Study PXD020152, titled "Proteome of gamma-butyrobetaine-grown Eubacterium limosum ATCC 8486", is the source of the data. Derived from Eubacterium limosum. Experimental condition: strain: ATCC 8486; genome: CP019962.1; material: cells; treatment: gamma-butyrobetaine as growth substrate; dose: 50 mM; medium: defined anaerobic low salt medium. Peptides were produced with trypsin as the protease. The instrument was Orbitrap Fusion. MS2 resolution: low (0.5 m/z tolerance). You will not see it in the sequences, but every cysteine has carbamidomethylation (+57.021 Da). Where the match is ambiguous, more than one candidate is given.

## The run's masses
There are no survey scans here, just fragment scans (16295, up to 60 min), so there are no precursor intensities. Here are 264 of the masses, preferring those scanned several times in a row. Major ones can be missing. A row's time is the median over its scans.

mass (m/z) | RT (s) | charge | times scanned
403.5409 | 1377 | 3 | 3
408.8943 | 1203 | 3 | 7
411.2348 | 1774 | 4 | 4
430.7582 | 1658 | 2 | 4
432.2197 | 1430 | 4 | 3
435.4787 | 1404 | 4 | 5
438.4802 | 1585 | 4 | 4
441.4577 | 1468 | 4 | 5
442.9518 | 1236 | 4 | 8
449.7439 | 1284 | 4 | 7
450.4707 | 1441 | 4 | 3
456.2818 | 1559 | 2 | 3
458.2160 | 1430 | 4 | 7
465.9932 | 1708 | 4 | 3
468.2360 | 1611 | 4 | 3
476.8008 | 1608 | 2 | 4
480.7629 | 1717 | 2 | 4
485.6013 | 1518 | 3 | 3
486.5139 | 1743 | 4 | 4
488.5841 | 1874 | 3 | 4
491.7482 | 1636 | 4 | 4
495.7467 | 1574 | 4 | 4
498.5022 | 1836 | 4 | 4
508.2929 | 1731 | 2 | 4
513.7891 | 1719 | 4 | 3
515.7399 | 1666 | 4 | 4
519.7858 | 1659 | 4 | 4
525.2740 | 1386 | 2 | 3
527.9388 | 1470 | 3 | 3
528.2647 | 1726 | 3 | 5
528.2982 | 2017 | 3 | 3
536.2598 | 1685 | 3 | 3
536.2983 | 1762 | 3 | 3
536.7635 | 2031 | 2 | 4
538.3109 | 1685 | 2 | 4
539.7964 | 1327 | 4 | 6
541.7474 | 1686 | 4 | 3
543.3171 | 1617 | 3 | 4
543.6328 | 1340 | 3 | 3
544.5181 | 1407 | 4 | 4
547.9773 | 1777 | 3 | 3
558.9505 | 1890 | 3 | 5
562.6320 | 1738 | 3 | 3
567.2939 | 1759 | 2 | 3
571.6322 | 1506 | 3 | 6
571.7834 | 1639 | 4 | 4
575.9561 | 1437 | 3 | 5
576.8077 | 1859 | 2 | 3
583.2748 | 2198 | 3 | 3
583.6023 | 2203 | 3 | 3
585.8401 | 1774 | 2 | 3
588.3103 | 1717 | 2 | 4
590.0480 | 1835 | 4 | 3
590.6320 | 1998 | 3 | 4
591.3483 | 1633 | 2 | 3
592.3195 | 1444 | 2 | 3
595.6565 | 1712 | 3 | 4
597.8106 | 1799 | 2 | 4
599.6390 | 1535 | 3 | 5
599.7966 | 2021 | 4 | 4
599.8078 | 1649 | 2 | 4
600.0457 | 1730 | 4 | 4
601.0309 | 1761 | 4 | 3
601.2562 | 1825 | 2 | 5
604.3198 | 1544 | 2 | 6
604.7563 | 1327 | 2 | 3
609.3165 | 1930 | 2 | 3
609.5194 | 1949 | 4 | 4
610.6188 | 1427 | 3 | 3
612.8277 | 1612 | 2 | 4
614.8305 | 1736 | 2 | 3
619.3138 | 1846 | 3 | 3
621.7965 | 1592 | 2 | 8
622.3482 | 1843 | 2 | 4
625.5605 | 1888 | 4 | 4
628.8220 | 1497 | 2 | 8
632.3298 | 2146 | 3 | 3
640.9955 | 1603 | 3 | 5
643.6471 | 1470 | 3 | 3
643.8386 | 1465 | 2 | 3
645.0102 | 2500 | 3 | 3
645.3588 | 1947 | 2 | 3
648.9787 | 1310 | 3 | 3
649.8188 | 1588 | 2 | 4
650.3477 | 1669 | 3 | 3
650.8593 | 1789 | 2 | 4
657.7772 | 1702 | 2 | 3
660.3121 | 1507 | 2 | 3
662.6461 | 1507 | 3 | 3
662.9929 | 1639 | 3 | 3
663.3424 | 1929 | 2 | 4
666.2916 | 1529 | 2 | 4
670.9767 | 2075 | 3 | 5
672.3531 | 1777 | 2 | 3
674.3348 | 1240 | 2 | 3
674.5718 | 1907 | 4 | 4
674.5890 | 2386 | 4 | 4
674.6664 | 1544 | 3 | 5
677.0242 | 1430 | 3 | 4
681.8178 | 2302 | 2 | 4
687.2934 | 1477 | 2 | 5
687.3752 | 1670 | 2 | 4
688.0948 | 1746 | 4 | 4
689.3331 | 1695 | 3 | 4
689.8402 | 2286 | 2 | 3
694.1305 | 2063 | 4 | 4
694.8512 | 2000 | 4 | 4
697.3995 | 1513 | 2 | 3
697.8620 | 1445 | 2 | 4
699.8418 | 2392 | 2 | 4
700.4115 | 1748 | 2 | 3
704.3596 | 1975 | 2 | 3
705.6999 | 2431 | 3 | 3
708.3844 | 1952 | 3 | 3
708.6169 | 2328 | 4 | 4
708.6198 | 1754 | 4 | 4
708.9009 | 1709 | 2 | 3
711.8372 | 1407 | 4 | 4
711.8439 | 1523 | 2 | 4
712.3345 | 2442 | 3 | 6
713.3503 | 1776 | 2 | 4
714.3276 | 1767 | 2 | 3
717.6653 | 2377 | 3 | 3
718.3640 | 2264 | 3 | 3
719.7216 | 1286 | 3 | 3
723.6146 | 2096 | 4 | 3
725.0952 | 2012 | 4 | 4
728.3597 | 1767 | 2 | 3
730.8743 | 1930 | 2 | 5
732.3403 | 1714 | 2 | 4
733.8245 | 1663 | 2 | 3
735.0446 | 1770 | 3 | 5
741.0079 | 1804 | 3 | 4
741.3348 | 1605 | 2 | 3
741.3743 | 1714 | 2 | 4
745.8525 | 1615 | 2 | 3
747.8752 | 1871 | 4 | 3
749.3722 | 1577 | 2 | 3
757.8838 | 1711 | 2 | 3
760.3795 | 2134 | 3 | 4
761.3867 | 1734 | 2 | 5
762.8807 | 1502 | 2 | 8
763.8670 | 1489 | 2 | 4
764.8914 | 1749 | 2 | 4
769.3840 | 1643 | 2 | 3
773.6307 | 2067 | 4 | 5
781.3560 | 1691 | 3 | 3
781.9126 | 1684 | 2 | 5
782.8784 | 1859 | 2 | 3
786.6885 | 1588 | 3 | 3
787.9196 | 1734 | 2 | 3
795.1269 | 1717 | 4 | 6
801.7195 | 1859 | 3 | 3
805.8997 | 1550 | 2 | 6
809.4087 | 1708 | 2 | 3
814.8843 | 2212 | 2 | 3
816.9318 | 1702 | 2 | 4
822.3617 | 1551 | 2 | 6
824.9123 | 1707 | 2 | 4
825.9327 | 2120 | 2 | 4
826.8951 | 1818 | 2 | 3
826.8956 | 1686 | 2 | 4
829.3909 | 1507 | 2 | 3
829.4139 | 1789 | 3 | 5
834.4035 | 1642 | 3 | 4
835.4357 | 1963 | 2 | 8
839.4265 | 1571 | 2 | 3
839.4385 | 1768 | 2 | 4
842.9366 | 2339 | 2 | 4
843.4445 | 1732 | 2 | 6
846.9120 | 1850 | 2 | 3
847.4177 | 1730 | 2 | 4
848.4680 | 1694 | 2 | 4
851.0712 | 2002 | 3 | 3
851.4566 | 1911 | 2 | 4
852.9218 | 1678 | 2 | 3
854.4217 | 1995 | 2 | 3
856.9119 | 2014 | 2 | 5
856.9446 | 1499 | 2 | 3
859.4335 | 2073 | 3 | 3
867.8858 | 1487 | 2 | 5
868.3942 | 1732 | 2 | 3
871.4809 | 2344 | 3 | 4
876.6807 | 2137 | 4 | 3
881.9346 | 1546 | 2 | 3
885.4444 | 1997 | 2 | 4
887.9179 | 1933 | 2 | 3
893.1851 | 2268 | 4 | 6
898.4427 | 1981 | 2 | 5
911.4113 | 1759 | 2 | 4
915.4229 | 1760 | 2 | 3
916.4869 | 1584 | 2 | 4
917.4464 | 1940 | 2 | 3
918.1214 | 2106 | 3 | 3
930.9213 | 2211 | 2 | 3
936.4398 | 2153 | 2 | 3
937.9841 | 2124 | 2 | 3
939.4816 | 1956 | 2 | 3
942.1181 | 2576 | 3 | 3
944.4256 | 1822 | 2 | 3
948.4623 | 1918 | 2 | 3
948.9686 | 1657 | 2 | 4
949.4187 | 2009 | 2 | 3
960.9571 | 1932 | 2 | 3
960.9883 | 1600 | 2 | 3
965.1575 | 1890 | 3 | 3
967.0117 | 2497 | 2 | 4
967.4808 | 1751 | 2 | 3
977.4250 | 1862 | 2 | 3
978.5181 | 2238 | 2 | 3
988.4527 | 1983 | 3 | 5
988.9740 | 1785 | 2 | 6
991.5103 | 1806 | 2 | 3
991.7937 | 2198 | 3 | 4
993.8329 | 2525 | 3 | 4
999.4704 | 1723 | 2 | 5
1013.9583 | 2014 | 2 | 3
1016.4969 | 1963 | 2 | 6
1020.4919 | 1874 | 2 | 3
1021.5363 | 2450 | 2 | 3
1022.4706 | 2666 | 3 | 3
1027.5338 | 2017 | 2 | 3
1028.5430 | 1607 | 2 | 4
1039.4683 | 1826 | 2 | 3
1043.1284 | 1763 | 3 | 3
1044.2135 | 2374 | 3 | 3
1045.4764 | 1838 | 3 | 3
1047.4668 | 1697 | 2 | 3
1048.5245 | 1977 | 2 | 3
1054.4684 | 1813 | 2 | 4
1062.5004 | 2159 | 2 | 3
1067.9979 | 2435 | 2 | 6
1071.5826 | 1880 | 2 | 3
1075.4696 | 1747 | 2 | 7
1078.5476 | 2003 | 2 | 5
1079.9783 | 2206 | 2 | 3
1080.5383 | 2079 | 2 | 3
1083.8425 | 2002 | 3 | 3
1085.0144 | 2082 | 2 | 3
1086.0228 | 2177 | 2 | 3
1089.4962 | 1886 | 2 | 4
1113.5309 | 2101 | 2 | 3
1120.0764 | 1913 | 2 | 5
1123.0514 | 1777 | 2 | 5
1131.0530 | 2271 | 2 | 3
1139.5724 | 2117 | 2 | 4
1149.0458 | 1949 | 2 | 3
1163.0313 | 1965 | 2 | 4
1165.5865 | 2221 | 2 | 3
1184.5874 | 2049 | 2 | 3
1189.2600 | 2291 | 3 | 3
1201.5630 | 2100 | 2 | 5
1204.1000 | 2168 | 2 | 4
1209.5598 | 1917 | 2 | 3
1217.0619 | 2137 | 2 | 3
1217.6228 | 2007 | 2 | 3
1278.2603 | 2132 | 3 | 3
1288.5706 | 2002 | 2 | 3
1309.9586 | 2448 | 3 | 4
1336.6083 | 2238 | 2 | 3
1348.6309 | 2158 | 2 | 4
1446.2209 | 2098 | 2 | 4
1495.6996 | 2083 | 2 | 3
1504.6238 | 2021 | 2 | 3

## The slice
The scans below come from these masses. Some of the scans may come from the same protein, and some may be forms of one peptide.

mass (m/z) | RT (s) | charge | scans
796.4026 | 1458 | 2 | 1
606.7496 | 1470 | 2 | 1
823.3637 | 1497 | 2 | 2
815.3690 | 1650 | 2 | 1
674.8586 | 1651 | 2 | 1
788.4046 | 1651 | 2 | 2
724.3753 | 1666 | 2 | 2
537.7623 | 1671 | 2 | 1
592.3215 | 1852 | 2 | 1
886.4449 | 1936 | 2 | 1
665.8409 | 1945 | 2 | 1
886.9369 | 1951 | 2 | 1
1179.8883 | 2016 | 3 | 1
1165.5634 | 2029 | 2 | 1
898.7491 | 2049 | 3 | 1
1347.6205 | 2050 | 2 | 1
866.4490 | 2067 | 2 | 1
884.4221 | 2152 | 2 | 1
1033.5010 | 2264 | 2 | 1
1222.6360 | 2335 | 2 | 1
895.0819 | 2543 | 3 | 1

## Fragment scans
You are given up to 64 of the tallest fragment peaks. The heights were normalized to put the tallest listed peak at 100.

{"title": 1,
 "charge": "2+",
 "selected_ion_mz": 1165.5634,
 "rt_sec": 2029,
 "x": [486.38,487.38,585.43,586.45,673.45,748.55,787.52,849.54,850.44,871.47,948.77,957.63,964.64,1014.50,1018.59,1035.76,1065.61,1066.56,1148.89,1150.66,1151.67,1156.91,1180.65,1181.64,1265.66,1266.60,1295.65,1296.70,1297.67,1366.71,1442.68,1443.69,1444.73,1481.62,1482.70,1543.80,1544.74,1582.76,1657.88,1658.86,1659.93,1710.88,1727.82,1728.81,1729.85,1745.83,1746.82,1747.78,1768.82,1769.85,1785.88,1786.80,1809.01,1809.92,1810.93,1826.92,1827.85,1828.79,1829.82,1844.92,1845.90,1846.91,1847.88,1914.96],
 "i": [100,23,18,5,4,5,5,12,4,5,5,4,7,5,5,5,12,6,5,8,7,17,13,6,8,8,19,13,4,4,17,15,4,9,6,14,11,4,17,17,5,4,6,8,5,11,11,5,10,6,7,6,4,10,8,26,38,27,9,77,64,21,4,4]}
Assignment: VGFLQQNTFDDTDTYVPLEK [0.99]
Peak annotations: [(486.38, "y4"), (1844.92, "b16"), (1845.90, "b16 isotope"), (1827.85, "b16-NH3"), (1828.79, "b16-NH3 isotope"), (1826.92, "b16-H2O"), (487.38, "y4 isotope"), (1295.65, "y11"), (585.43, "y5"), (1657.88, "y14"), (1156.91, "parent-H2O++"), (1442.68, "y12"), (1658.86, "y14 isotope"), (1443.69, "y12 isotope"), (1543.80, "y13"), (1180.65, "y10"), (1296.70, "y11 isotope"), (849.54, "y7"), (1065.61, "y9"), (1544.74, "y13 isotope"), (1746.82, "b15 isotope"), (1745.83, "b15"), (1768.82, "y15-NH3"), (1481.62, "b13"), (1728.81, "b15-NH3"), (1150.66, "b10"), (1265.66, "b11"), (1151.67, "b10 isotope"), (964.64, "y8"), (1785.88, "y15"), (1769.85, "y15-NH3 isotope"), (1482.70, "b13 isotope"), (1727.82, "b15-H2O"), (1181.64, "y10 isotope"), (1066.56, "y9 isotope"), (1786.80, "y15 isotope"), (787.52, "b7"), (871.47, "b8-NH3"), (1035.76, "b9"), (748.55, "y6"), (1729.85, "b15-NH3 isotope"), (586.45, "y5 isotope"), (1018.59, "b9-NH3"), (1582.76, "b14"), (850.44, "y7 isotope"), (957.63, "y16++"), (1366.71, "b12"), (673.45, "b6")]

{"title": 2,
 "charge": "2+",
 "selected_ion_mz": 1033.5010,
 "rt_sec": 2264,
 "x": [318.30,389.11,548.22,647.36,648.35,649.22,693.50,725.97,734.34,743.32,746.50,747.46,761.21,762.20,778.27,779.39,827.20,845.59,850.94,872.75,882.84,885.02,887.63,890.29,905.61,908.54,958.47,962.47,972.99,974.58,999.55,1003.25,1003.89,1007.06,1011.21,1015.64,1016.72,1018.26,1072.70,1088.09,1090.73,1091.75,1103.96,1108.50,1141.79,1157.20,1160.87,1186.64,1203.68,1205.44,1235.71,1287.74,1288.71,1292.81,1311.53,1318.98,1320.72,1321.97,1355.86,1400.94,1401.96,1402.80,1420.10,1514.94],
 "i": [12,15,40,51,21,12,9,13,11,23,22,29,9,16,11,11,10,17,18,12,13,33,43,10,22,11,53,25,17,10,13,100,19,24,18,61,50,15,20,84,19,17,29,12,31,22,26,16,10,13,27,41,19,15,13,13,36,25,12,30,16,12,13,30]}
Assignment: EDGSYNIETVLVVVEDER [0.99]
Peak annotations: [(958.47, "y8"), (647.36, "y5"), (1287.74, "y11"), (548.22, "y4"), (1320.72, "b12"), (1400.94, "y12"), (1514.94, "y13"), (746.50, "y6"), (1288.71, "y11 isotope"), (845.59, "y7"), (762.20, "b7-NH3"), (1401.96, "y12 isotope"), (389.11, "b4"), (1108.50, "b10"), (908.54, "b8"), (779.39, "b7"), (890.29, "b8-H2O"), (1203.68, "b11-H2O")]

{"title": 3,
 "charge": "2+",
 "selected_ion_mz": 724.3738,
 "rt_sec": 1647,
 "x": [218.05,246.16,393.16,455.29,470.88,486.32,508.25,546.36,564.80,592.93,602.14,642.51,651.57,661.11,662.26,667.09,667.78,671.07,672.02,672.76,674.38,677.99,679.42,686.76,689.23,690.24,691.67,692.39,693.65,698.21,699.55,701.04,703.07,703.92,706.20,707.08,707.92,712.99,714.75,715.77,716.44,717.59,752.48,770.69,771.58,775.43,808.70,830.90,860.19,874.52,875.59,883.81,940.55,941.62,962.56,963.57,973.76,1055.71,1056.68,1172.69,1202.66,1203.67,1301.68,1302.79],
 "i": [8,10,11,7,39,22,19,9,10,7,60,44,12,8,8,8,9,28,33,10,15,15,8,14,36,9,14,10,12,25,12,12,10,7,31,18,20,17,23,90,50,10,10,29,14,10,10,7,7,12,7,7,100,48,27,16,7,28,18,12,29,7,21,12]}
Assignment: NMFDGIQRPLEK [0.99]
Peak annotations: [(940.55, "y8"), (715.77, "parent-H2O++"), (602.14, "y10++"), (941.62, "y8 isotope"), (642.51, "y5"), (470.88, "y8++"), (770.69, "y6"), (1202.66, "y10"), (1055.71, "y9"), (962.56, "b8"), (486.32, "y4"), (1301.68, "b11"), (508.25, "b4"), (1056.68, "y9 isotope"), (963.57, "b8 isotope"), (771.58, "y6 isotope"), (1172.69, "b10"), (1302.79, "b11 isotope"), (651.57, "b11++"), (393.16, "b3"), (752.48, "y6-H2O"), (246.16, "b2"), (218.05, "a2"), (592.93, "y10-H2O++"), (1203.67, "y10 isotope"), (883.81, "y7")]

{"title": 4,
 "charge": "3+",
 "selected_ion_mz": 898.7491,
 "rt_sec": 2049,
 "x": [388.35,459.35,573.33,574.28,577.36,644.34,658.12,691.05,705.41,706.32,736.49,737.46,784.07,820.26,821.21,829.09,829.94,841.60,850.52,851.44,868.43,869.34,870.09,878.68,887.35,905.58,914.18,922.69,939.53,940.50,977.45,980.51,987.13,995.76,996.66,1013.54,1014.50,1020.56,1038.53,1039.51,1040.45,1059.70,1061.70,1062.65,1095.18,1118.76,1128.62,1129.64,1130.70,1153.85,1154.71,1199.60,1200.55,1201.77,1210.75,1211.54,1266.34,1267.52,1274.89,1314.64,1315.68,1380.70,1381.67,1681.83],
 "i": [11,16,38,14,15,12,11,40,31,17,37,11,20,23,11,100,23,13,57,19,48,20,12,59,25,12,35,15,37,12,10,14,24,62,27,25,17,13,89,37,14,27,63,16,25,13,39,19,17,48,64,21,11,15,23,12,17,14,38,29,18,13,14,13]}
Assignment: FSAEAAQYAVDNLDADYNYNALQK [0.99]
Peak annotations: [(829.09, "y14++"), (1038.53, "b10"), (1061.70, "b19++"), (995.76, "y17++"), (878.68, "y15++"), (850.52, "y7"), (868.43, "b8"), (1153.85, "b21++"), (691.05, "b13++"), (1128.62, "y9"), (573.33, "y5"), (1274.89, "b23++"), (1039.51, "b10 isotope"), (736.49, "y6"), (939.53, "b9"), (914.18, "y16++"), (705.41, "b7"), (1314.64, "y11"), (1059.70, "y18++"), (1013.54, "y8"), (1095.18, "y19++"), (1210.75, "b22++"), (1199.60, "y10"), (869.34, "b8 isotope"), (784.07, "b15++"), (1129.64, "y9 isotope"), (1315.68, "y11 isotope"), (706.32, "b7 isotope"), (1014.50, "y8 isotope"), (459.35, "y4"), (577.36, "b6"), (1201.77, "b22-H2O++"), (1381.67, "b13 isotope"), (574.28, "y5 isotope"), (1020.56, "b10-H2O"), (1380.70, "b13"), (1681.83, "b16"), (841.60, "b16++"), (1118.76, "b20++"), (940.50, "b9 isotope"), (1200.55, "y10 isotope"), (737.46, "y6 isotope"), (388.35, "y3"), (658.12, "y11++")]

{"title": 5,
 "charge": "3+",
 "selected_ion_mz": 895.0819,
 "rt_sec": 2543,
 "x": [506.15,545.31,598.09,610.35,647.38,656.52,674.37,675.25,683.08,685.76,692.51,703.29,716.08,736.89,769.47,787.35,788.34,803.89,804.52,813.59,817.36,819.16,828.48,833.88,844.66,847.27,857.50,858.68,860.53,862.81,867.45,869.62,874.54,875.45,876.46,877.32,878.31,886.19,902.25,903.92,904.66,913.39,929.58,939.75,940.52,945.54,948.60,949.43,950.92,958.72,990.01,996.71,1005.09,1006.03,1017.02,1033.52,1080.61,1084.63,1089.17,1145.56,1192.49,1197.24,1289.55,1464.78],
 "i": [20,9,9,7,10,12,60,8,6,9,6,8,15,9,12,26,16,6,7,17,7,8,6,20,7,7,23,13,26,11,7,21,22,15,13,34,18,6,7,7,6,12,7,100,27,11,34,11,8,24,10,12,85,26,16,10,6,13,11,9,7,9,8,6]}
Assignment: NFLAVFEEELTDEEASALPAPTSDS via the M+1 peak [0.90]
Peak annotations: [(939.75, "b17-H2O++"), (1005.09, "b18++"), (674.37, "y7"), (948.60, "b17++"), (787.35, "y8"), (860.53, "b15-H2O++"), (869.62, "b15++"), (833.88, "b14++"), (506.15, "y5"), (788.34, "y8 isotope"), (769.47, "b13++ or y8-H2O"), (913.39, "b16++"), (945.54, "y10"), (1089.17, "b20++"), (545.31, "b5"), (1145.56, "y12"), (675.25, "y7 isotope"), (903.92, "b16-H2O++"), (1192.49, "b10"), (804.52, "b7-NH3"), (692.51, "b6")]

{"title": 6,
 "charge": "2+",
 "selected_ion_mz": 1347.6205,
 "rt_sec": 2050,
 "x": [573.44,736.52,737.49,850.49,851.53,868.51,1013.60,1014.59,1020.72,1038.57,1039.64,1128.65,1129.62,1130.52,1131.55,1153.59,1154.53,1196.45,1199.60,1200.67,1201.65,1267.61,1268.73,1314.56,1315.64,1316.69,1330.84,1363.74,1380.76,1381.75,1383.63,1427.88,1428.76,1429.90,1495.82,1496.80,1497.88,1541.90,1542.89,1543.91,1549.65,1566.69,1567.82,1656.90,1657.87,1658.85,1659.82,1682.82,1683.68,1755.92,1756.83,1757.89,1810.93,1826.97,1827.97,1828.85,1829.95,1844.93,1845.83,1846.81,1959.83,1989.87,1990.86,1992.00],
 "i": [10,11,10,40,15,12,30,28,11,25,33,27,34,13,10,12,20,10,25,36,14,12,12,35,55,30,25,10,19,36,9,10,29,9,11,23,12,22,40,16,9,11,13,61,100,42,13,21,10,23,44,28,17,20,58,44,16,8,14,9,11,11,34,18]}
Same neutral mass as scan 4, at another charge and at about the same time. Recurring here: scan 4's b13, y5, y6, y7, y8, y9, y10 and y11.
Assignment: FSAEAAQYAVDNLDADYNYNALQK [0.99]
Peak annotations: [(1656.90, "y14"), (850.49, "y7"), (1314.56, "y11"), (1013.60, "y8"), (1128.65, "y9"), (1038.57, "b10"), (1199.60, "y10"), (1755.92, "y15"), (1541.90, "y13"), (1826.97, "y16"), (1380.76, "b13"), (851.53, "y7 isotope"), (1567.82, "b15 isotope"), (868.51, "b8"), (1153.59, "b11"), (1267.61, "b12"), (1989.87, "y17"), (736.52, "y6"), (1495.82, "b14"), (1566.69, "b15"), (1363.74, "b13-NH3"), (573.44, "y5"), (1427.88, "y12"), (1549.65, "b15-NH3"), (1844.93, "b17")]

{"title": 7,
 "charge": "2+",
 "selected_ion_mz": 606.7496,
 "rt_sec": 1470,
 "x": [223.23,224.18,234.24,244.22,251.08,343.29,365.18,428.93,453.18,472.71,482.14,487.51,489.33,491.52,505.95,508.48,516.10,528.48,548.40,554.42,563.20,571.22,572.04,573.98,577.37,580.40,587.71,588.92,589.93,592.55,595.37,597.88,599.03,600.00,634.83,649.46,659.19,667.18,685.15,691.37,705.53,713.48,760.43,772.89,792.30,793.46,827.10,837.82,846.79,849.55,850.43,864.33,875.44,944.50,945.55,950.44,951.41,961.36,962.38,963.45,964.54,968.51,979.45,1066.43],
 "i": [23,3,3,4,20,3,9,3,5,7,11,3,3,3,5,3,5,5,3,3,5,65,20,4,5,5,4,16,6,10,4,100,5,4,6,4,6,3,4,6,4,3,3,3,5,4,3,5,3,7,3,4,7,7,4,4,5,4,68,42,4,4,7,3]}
Assignment: SYSDTMYMSK [0.99]
Peak annotations: [(597.88, "parent-H2O++"), (962.38, "y8"), (963.45, "y8 isotope"), (223.23, "a2"), (251.08, "b2"), (482.14, "y8++"), (365.18, "y3"), (979.45, "b8"), (875.44, "y7"), (659.19, "y5"), (453.18, "b4"), (685.15, "b6"), (961.36, "b8-H2O"), (1066.43, "b9"), (667.18, "b6-H2O"), (234.24, "y2"), (760.43, "y6")]

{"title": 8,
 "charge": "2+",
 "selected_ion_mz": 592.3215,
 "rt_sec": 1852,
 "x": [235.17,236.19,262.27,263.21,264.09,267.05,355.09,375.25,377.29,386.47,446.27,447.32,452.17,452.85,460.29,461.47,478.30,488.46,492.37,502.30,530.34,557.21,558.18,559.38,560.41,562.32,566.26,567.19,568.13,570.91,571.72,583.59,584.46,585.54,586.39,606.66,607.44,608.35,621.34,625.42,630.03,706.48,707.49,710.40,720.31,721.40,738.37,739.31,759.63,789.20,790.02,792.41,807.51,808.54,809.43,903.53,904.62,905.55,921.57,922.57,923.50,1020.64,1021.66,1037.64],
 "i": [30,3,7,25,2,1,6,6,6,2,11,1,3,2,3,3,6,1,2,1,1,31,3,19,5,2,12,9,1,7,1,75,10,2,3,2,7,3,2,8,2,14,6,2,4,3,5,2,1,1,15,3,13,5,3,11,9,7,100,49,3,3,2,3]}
Assignment: YVNTFLALDK [0.99]
Peak annotations: [(921.57, "y8"), (583.59, "parent-H2O++"), (235.17, "a2"), (263.21, "b2"), (559.38, "y5"), (706.48, "y6"), (807.51, "y7"), (446.27, "y4"), (903.53, "y8-H2O"), (625.42, "b5"), (262.27, "y2"), (607.44, "b5-H2O"), (375.25, "y3"), (707.49, "y6 isotope"), (478.30, "b4"), (377.29, "b3"), (738.37, "b6"), (808.54, "y7 isotope"), (560.41, "y5 isotope"), (1037.64, "b9"), (792.41, "b7-NH3"), (460.29, "b4-H2O"), (809.43, "b7"), (739.31, "b6 isotope"), (447.32, "y4 isotope")]

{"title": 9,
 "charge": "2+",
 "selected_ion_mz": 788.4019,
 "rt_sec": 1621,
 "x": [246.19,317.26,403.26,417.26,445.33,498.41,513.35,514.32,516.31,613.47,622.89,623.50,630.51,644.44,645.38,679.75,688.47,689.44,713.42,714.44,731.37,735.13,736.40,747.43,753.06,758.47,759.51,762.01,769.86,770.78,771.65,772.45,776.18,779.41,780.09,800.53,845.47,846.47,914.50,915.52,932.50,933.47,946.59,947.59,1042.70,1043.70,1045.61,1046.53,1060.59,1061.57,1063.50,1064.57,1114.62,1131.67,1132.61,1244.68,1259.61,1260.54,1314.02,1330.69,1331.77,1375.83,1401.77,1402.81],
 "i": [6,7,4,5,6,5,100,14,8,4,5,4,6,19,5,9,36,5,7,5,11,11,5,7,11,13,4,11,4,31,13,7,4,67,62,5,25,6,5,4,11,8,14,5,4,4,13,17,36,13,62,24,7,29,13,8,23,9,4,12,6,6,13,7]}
Assignment: TVMIANTSNMPVAAR [0.99]
Peak annotations: [(513.35, "y5"), (779.41, "parent-H2O++"), (1063.50, "b10"), (688.47, "y13++"), (1060.59, "y10"), (1131.67, "y11"), (845.47, "y8"), (1064.57, "b10 isotope"), (1259.61, "b12"), (644.44, "y6"), (1046.53, "b10-NH3"), (514.32, "y5 isotope"), (946.59, "y9"), (1061.57, "y10 isotope"), (758.47, "y7"), (1045.61, "b10-H2O"), (1401.77, "b14"), (1132.61, "y11 isotope"), (1330.69, "b13"), (731.37, "b7"), (932.50, "b9"), (1260.54, "b12 isotope"), (1244.68, "y12"), (933.47, "b9 isotope"), (516.31, "b5"), (1114.62, "y11-NH3"), (713.42, "b7-H2O"), (317.26, "y3"), (1402.81, "b14 isotope"), (1331.77, "b13 isotope"), (630.51, "b6"), (846.47, "y8 isotope"), (246.19, "y2"), (445.33, "b4"), (1375.83, "y13"), (800.53, "b8-H2O"), (645.38, "y6 isotope"), (622.89, "y12++"), (498.41, "b5-H2O"), (914.50, "b9-H2O"), (417.26, "a4"), (947.59, "y9 isotope"), (1042.70, "y10-H2O"), (759.51, "y7 isotope"), (613.47, "b6-NH3"), (1043.70, "y10-H2O isotope")]

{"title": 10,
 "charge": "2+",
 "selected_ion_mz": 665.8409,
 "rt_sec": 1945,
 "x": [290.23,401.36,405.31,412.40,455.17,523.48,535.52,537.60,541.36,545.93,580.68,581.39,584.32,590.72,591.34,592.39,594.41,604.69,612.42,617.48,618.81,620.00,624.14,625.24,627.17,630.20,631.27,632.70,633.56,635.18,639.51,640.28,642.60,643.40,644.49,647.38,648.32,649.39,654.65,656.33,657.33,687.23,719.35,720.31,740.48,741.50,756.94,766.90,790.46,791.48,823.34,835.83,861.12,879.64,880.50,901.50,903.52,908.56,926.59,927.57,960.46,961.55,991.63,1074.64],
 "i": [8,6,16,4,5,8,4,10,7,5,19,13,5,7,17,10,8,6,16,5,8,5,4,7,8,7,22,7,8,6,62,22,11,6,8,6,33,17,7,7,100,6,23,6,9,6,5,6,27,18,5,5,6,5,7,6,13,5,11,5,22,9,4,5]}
Assignment: GLSLGLAQWN[Deamidated]DR [0.98]
Peak annotations: [(657.33, "parent-H2O++"), (790.46, "y6"), (719.35, "y5"), (960.46, "y8"), (591.34, "y4"), (405.31, "y3"), (612.42, "b7"), (903.52, "y7"), (926.59, "b9"), (537.60, "y9++"), (740.48, "b8"), (961.55, "y8 isotope"), (594.41, "b7-H2O"), (290.23, "y2"), (523.48, "b6-H2O"), (541.36, "b6"), (720.31, "y5 isotope"), (927.57, "b9 isotope"), (908.56, "b9-H2O")]

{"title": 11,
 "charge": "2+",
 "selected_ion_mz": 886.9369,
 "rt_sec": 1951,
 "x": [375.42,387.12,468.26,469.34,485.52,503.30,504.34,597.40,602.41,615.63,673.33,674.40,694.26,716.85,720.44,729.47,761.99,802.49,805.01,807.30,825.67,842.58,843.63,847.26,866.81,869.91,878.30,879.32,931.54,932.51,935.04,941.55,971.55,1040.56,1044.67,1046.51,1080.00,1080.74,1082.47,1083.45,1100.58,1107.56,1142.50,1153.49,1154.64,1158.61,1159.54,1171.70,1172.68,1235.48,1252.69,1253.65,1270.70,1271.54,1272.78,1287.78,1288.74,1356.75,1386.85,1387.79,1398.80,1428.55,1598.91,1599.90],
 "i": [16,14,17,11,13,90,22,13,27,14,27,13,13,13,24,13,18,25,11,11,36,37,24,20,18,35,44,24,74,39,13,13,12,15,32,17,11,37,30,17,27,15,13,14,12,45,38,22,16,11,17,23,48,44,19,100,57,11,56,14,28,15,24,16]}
Assignment: VN[Deamidated]ATVENIEEAVQEAR [0.75] or VNATVEN[Deamidated]IEEAVQEAR [0.15]
Peak annotations, assuming the first: [(1287.78, "y11"), (503.30, "y4"), (931.54, "y8"), (1288.74, "y11 isotope"), (1386.85, "y12"), (1270.70, "b12"), (1158.61, "y10"), (878.30, "parent-H2O++"), (1271.54, "b12 isotope"), (932.51, "y8 isotope"), (1159.54, "y10 isotope"), (842.58, "b8"), (1044.67, "y9"), (1398.80, "b13"), (602.41, "y5"), (673.33, "y6"), (1100.58, "b10"), (802.49, "y7"), (1598.91, "b15"), (843.63, "b8 isotope"), (1253.65, "b12-NH3"), (504.34, "y4 isotope"), (1171.70, "b11"), (468.26, "b5-H2O"), (1252.69, "b12-H2O"), (1172.68, "b11 isotope"), (1599.90, "b15 isotope"), (375.42, "y3"), (387.12, "b4"), (1387.79, "y12 isotope"), (729.47, "b7"), (597.40, "b6-H2O"), (674.40, "y6 isotope"), (971.55, "b9")]

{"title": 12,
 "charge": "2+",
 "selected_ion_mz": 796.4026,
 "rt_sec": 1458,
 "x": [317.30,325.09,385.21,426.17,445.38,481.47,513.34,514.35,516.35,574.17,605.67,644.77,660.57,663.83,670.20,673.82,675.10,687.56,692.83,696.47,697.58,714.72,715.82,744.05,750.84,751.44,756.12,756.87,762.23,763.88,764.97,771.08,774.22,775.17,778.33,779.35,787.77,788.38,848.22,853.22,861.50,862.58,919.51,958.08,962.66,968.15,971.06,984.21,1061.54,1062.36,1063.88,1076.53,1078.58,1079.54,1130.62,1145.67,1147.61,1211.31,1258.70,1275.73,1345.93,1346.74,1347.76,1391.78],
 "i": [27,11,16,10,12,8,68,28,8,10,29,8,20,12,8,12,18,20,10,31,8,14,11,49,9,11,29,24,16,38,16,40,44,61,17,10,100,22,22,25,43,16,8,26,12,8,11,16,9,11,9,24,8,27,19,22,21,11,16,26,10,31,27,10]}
Against scan 9, the neutral mass is about 16.00 Da heavier. Shared peaks include that scan's b4, b5, y3 and y5. Moved by the same mass: scan 9's b10 to 1079.54, b12 to 1275.73, b13 to 1346.74, y8 to 861.50, y9 to 962.66.
Assignment: TVMIANTSNM[Oxidation]PVAAR [0.99]
Peak annotations: [(787.77, "parent-H2O++"), (513.34, "y5"), (861.50, "y8"), (696.47, "y13++"), (1346.74, "b13"), (514.35, "y5 isotope"), (1079.54, "b10"), (1347.76, "b13 isotope"), (317.30, "y3"), (1275.73, "b12"), (1076.53, "y10"), (1147.61, "y11"), (1130.62, "y11-NH3"), (1258.70, "b12-NH3"), (862.58, "y8 isotope"), (445.38, "b4"), (962.66, "y9"), (1391.78, "y13"), (1061.54, "b10-H2O"), (516.35, "b5")]

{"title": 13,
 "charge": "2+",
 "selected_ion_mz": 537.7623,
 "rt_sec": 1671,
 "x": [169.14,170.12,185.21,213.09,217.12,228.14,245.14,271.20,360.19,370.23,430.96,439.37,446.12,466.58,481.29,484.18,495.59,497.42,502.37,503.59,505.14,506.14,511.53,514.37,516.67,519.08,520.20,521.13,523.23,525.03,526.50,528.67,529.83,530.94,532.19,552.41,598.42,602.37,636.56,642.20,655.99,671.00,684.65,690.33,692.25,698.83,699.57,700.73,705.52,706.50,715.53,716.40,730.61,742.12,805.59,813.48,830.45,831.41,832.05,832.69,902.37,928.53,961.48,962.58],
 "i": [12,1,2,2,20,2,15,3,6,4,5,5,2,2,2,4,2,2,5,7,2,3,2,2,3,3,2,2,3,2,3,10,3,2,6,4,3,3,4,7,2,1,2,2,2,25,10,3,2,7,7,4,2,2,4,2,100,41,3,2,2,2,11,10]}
Assignment: IMDYLYEK [0.99]
Peak annotations: [(830.45, "y6"), (831.41, "y6 isotope"), (217.12, "a2"), (245.14, "b2"), (961.48, "y7"), (528.67, "parent-H2O++"), (715.53, "y5"), (360.19, "b3"), (439.37, "y3"), (552.41, "y4"), (716.40, "y5 isotope"), (636.56, "b5"), (523.23, "b4"), (813.48, "y6-NH3"), (505.14, "b4-H2O")]

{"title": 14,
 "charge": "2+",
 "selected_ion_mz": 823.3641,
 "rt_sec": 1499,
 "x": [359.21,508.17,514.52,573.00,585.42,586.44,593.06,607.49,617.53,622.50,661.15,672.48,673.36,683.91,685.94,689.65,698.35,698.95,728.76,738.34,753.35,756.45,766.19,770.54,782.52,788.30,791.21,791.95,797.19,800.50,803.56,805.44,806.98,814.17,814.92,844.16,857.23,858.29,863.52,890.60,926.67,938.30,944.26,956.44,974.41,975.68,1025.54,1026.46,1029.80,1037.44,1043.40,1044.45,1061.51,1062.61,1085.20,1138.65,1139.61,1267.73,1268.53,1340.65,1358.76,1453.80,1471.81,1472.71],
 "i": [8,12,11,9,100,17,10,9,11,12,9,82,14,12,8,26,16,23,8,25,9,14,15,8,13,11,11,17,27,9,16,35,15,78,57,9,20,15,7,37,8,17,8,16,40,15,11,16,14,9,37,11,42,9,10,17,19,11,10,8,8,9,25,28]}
Assignment: SYQETM[Oxidation]SMSPEAIR [0.99]
Peak annotations: [(585.42, "y5"), (672.48, "y6"), (814.17, "parent-H2O++"), (1061.51, "b9"), (974.41, "b8"), (890.60, "y8"), (1043.40, "b9-H2O"), (1472.71, "b13 isotope"), (1471.81, "b13"), (738.34, "b6-H2O"), (1138.65, "y10"), (586.44, "y5 isotope"), (698.35, "y12++"), (803.56, "y7"), (956.44, "b8-H2O"), (756.45, "b6"), (673.36, "y6 isotope"), (508.17, "b4"), (1267.73, "y11"), (1268.53, "y11 isotope"), (1037.44, "y9"), (1062.61, "b9 isotope"), (1453.80, "b13-H2O"), (1340.65, "b12-H2O"), (1358.76, "b12"), (359.21, "y3")]

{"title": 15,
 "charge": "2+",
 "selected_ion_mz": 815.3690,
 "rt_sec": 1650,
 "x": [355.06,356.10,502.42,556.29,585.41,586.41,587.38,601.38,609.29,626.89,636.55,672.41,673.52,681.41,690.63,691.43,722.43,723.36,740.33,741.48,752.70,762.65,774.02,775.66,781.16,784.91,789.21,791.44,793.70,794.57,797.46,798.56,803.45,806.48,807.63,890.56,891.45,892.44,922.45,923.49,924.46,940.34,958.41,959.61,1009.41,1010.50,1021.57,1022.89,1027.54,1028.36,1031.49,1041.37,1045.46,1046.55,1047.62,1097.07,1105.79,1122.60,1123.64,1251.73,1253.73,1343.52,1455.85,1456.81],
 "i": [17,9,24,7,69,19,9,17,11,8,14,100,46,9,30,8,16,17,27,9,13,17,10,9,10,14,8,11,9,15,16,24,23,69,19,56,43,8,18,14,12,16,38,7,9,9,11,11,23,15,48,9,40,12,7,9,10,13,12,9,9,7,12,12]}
Against scan 14, this peptide measures about 15.99 Da lighter. The peaks in common include scan 14's y5, y6, y7 and y8. Moved by the same mass: that scan's b6 to 740.33, b8 to 958.41, b9 to 1045.46, y9 to 1021.57, y10 to 1122.60.
Assignment: SYQETMSMSPEAIR [0.98]
Peak annotations: [(672.41, "y6"), (806.48, "parent-H2O++"), (585.41, "y5"), (890.56, "y8"), (673.52, "y6 isotope"), (1045.46, "b9"), (958.41, "b8"), (690.63, "y12++"), (740.33, "b6"), (803.45, "y7"), (586.41, "y5 isotope"), (723.36, "b6-NH3"), (940.34, "b8-H2O"), (1122.60, "y10"), (1046.55, "b9 isotope"), (1123.64, "y10 isotope"), (609.29, "b5"), (1021.57, "y9"), (1251.73, "y11"), (741.48, "b6 isotope"), (959.61, "b8 isotope")]

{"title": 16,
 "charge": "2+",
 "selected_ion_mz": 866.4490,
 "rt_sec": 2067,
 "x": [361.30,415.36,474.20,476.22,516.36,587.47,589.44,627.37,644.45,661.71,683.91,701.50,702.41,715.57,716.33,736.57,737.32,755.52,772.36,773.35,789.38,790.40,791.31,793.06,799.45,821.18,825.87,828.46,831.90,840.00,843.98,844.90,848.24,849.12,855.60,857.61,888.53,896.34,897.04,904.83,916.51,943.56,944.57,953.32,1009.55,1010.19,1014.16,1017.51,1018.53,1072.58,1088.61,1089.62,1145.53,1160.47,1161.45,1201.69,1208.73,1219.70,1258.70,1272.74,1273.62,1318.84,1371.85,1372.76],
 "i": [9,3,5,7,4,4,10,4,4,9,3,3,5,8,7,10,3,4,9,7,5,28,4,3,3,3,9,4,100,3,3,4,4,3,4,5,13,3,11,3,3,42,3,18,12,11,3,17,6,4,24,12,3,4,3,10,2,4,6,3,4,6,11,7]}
Assignment: LFAQALAEDGELLGER [0.99]
Peak annotations: [(1088.61, "y10"), (1017.51, "y9"), (888.53, "y8"), (1089.62, "y10 isotope"), (1371.85, "b13"), (736.57, "y14++"), (1201.69, "y11"), (361.30, "y3"), (715.57, "b7"), (1372.76, "b13 isotope"), (1258.70, "b12"), (1018.53, "y9 isotope"), (857.61, "parent-H2O++"), (474.20, "y4"), (644.45, "b6"), (587.47, "y5"), (755.52, "y7-H2O"), (627.37, "b6-NH3"), (1272.74, "y12"), (1145.53, "b11")]

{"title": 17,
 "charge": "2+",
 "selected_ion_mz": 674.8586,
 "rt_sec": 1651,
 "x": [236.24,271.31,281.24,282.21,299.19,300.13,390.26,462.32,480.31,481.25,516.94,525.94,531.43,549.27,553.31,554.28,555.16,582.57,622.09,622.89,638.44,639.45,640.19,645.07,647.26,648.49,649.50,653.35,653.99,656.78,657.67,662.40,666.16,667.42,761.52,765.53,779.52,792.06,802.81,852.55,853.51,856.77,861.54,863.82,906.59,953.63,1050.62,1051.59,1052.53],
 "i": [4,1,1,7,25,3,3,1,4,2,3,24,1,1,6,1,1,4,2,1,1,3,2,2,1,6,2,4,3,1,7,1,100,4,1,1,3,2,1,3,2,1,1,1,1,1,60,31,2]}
Assignment: QGIPTSVLYNEK [0.99]
Peak annotations: [(666.16, "parent-H2O++"), (1050.62, "y9"), (1051.59, "y9 isotope"), (299.19, "b3"), (525.94, "y9++"), (282.21, "b3-NH3"), (648.49, "y5-H2O"), (553.31, "y4"), (582.57, "y10++"), (480.31, "b5-NH3"), (779.52, "b8-NH3"), (852.55, "y7"), (516.94, "y9-H2O++"), (390.26, "y3"), (853.51, "y7 isotope"), (649.50, "y5-H2O isotope"), (481.25, "b5-NH3 isotope"), (554.28, "y4 isotope")]

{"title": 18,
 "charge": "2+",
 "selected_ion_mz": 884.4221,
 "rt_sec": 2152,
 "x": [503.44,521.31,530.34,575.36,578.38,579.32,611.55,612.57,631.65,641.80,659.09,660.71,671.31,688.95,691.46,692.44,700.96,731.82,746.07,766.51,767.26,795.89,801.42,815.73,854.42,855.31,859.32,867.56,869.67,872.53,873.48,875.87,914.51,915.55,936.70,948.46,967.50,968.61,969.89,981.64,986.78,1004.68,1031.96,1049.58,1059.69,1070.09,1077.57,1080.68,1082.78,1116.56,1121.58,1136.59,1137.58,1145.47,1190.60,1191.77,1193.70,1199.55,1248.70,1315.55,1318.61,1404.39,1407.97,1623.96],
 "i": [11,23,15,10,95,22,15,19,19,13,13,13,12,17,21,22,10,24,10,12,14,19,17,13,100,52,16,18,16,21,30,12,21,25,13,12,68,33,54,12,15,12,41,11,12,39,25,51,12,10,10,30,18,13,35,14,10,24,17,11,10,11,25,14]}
Assignment: WSDADIIIYIGCGER [0.99]
Peak annotations: [(854.42, "y7"), (578.38, "y5"), (967.50, "y8"), (855.31, "y7 isotope"), (1080.68, "y9"), (1190.60, "b10"), (968.61, "y8 isotope"), (1077.57, "b9"), (521.31, "y4"), (579.32, "y5 isotope"), (914.51, "b8"), (691.46, "y6"), (801.42, "b7"), (1191.77, "b10 isotope"), (1049.58, "a9"), (575.36, "b5"), (1193.70, "y10")]

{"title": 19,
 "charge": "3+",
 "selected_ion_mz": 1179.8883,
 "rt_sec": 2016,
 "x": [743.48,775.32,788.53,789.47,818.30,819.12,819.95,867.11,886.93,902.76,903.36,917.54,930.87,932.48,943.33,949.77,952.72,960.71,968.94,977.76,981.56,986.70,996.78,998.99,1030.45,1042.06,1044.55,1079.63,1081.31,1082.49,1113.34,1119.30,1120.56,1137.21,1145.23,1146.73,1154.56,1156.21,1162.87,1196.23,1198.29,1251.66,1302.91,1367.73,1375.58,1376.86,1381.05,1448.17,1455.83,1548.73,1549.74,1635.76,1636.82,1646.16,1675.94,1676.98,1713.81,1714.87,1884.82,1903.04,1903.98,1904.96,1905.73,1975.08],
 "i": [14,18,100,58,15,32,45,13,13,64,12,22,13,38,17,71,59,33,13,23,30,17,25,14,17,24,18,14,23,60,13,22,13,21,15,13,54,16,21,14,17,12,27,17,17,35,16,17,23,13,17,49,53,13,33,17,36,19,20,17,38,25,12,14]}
Assignment: AGSVDTLCGEEGSISIVGAVSPAGGDFSEPVTENTK [0.90]
Peak annotations: [(788.53, "y7"), (902.76, "b19++"), (789.47, "y7 isotope"), (1636.82, "b34-H2O++"), (1635.76, "y16"), (1376.86, "b14"), (1675.94, "b17"), (981.56, "y20++"), (917.54, "y8"), (943.33, "b20-H2O++"), (1448.17, "y29++"), (1367.73, "y28++"), (1903.04, "b20"), (1676.98, "b17 isotope"), (986.70, "b21-H2O++ or y9-H2O"), (1079.63, "b23++"), (867.11, "b18++"), (1646.16, "b34++"), (1548.73, "y15"), (903.36, "y18++")]

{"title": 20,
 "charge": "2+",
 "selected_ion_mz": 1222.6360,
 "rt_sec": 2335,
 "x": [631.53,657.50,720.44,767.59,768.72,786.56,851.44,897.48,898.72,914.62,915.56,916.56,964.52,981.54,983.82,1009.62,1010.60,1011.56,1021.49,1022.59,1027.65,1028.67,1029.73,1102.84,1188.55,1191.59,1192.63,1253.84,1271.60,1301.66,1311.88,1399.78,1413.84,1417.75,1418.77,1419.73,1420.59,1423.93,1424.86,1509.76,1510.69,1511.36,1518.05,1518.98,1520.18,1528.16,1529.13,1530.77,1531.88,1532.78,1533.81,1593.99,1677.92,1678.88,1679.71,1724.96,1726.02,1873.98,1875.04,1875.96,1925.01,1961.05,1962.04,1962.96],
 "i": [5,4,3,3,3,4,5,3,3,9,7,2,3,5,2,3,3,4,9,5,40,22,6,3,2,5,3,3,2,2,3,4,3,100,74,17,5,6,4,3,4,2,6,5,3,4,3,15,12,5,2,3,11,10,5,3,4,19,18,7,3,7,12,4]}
Assignment: IQEISPVFIPEGIGLMSIDEEK [0.99]
Peak annotations: [(1417.75, "y13"), (1418.77, "y13 isotope"), (1027.65, "b9"), (1028.67, "b9 isotope"), (1873.98, "y17"), (1875.04, "y17 isotope"), (1530.77, "y14"), (1531.88, "y14 isotope"), (1677.92, "y15"), (1678.88, "y15 isotope"), (1021.49, "y9"), (914.62, "b8"), (1961.05, "y18"), (1423.93, "b13"), (1022.59, "y9 isotope"), (851.44, "y7"), (1191.59, "y11"), (1424.86, "b13 isotope"), (1399.78, "y13-H2O"), (1726.02, "b16 isotope"), (1010.60, "b9-NH3"), (1724.96, "b16"), (767.59, "b7"), (1593.99, "b15"), (1925.01, "b18"), (1192.63, "y11 isotope"), (897.48, "b8-NH3"), (1009.62, "b9-H2O"), (720.44, "y6"), (964.52, "y8"), (1253.84, "b11")]

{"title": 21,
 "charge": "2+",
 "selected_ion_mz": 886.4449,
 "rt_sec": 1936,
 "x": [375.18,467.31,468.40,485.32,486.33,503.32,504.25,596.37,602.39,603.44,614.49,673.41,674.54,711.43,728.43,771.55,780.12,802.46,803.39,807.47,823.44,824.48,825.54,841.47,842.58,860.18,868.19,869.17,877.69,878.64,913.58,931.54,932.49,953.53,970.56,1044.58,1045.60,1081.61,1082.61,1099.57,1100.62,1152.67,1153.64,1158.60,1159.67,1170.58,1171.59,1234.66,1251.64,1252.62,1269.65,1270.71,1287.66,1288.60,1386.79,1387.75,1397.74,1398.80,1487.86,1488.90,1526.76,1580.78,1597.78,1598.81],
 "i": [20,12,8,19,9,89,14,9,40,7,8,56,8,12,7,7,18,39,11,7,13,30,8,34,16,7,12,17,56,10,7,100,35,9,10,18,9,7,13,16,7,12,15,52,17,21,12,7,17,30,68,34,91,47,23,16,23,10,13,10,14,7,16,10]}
Assignment: VNATVENIEEAVQEAR [0.99]
Peak annotations: [(931.54, "y8"), (1287.66, "y11"), (503.32, "y4"), (1269.65, "b12"), (877.69, "parent-H2O++"), (673.41, "y6"), (1158.60, "y10"), (1288.60, "y11 isotope"), (602.39, "y5"), (802.46, "y7"), (932.49, "y8 isotope"), (1270.71, "b12 isotope"), (841.47, "b8"), (1252.62, "b12-NH3"), (824.48, "b8-NH3"), (1397.74, "b13"), (1386.79, "y12"), (1170.58, "b11"), (375.18, "y3"), (485.32, "b5"), (780.12, "y14++"), (1044.58, "y9"), (1251.64, "b12-H2O"), (1159.67, "y10 isotope"), (842.58, "b8 isotope"), (1387.75, "y12 isotope"), (1099.57, "b10"), (1597.78, "b15"), (1153.64, "b11-NH3"), (504.25, "y4 isotope"), (1526.76, "b14"), (823.44, "b8-H2O"), (1487.86, "y13"), (1082.61, "b10-NH3"), (1152.67, "b11-H2O"), (711.43, "b7-NH3"), (1171.59, "b11 isotope"), (467.31, "b5-H2O"), (803.39, "y7 isotope"), (1488.90, "y13 isotope"), (1598.81, "b15 isotope"), (970.56, "b9"), (1398.80, "b13 isotope"), (596.37, "b6-H2O"), (953.53, "b9-NH3"), (1045.60, "y9 isotope"), (614.49, "b6"), (674.54, "y6 isotope"), (825.54, "b8-NH3 isotope"), (913.58, "y8-H2O"), (1081.61, "b10-H2O"), (728.43, "b7"), (1100.62, "b10 isotope"), (603.44, "y5 isotope"), (1580.78, "b15-NH3")]

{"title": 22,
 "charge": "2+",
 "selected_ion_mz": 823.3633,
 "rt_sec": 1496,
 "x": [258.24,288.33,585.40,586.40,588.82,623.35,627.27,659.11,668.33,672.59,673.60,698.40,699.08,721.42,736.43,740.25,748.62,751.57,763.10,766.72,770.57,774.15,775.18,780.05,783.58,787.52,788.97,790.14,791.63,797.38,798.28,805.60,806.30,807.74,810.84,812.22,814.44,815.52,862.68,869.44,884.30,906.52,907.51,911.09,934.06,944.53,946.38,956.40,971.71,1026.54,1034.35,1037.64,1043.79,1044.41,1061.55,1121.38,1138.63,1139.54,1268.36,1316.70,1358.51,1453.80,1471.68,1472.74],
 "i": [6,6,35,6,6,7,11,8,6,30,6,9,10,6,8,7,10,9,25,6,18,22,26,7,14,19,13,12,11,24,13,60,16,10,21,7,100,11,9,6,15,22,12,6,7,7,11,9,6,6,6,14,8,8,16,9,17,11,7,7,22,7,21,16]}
Same precursor as scan 14 and at about the same time. A modification may sit on another residue here, which would move the fragments between the two sites. Shared peaks include scan 14's b9, b12, b13, y5, y6, y9, y10 and y12++.
Assignment: SYQETMSM[Oxidation]SPEAIR [0.98]
Peak annotations: [(814.44, "parent-H2O++"), (585.40, "y5"), (672.59, "y6"), (1358.51, "b12"), (906.52, "y8"), (1471.68, "b13"), (1138.63, "y10"), (1061.55, "b9"), (1472.74, "b13 isotope"), (1037.64, "y9"), (907.51, "y8 isotope"), (1139.54, "y10 isotope"), (698.40, "y12++"), (956.40, "b8-H2O"), (1044.41, "b9-NH3"), (780.05, "y13++"), (740.25, "b6"), (1453.80, "b13-H2O"), (586.40, "y5 isotope"), (288.33, "y2"), (673.60, "y6 isotope")]

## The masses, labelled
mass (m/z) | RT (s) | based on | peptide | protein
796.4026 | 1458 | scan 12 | TVMIANTSNM[Oxidation]PVAAR | atpA
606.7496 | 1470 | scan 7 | SYSDTMYMSK | Putative host cell surface-exposed lipoprotein Ltp-like HTH region domain-containing protein (A0AAC9W1L5)
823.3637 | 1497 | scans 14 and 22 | SYQETM[Oxidation]SMSPEAIR | Putative host cell surface-exposed lipoprotein Ltp-like HTH region domain-containing protein (A0AAC9W1L5)
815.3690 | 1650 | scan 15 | SYQETMSMSPEAIR | Putative host cell surface-exposed lipoprotein Ltp-like HTH region domain-containing protein (A0AAC9W1L5)
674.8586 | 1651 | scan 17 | QGIPTSVLYNEK | atpA
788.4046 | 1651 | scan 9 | TVMIANTSNMPVAAR | atpA
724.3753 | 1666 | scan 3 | NMFDGIQRPLEK | atpA
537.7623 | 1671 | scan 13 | IMDYLYEK | atpA
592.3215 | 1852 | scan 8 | YVNTFLALDK | atpA
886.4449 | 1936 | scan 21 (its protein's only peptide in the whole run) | VNATVENIEEAVQEAR | Uncharacterized protein (A0AAC9W404) (rests on one peptide)
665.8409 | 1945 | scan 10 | GLSLGLAQWN[Deamidated]DR | DUF6530 family protein (A0AAC9QRP4)
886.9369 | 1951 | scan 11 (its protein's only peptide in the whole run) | VN[Deamidated]ATVENIEEAVQEAR (site uncertain) | Uncharacterized protein (A0AAC9W404) (rests on one peptide)
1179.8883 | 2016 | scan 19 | AGSVDTLCGEEGSISIVGAVSPAGGDFSEPVTENTK | atpA
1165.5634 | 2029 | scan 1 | VGFLQQNTFDDTDTYVPLEK | atpA
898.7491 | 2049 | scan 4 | FSAEAAQYAVDNLDADYNYNALQK | Putative host cell surface-exposed lipoprotein Ltp-like HTH region domain-containing protein (A0AAC9W1L5)
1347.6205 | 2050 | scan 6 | FSAEAAQYAVDNLDADYNYNALQK | Putative host cell surface-exposed lipoprotein Ltp-like HTH region domain-containing protein (A0AAC9W1L5)
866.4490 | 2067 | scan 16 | LFAQALAEDGELLGER | DUF6530 family protein (A0AAC9QRP4)
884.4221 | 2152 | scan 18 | WSDADIIIYIGCGER | atpA
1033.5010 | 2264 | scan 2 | EDGSYNIETVLVVVEDER | atpA
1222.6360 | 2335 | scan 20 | IQEISPVFIPEGIGLMSIDEEK | atpA
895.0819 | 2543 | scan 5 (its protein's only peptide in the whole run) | NFLAVFEEELTDEEASALPAPTSDS via the M+1 peak | Phage tail protein (A0AAC9W2D3) (rests on one peptide)

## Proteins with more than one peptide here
- Scans 1, 2, 3, 8, 9, 12, 13, 17, 18, 19 and 20: 10 peptides of V-type ATP synthase alpha chain (atpA, A0AAC9QWM9). These scans cover residues 89-122, 170-187, 256-270, 297-311, 377-412, 414-423, 504-523, 530-537 and 544-555 of its 595 residues.
- Scans 4, 6, 7, 14, 15 and 22: 3 peptides of Putative host cell surface-exposed lipoprotein Ltp-like HTH region domain-containing protein (B2M23_00190, A0AAC9W1L5). These scans cover residues 119-128, 143-166 and 169-182 of its 207 residues.
- Scans 10 and 16: 2 peptides of DUF6530 family protein (B2M23_02425, A0AAC9QRP4). These scans cover residues 33-44 and 132-147 of its 160 residues.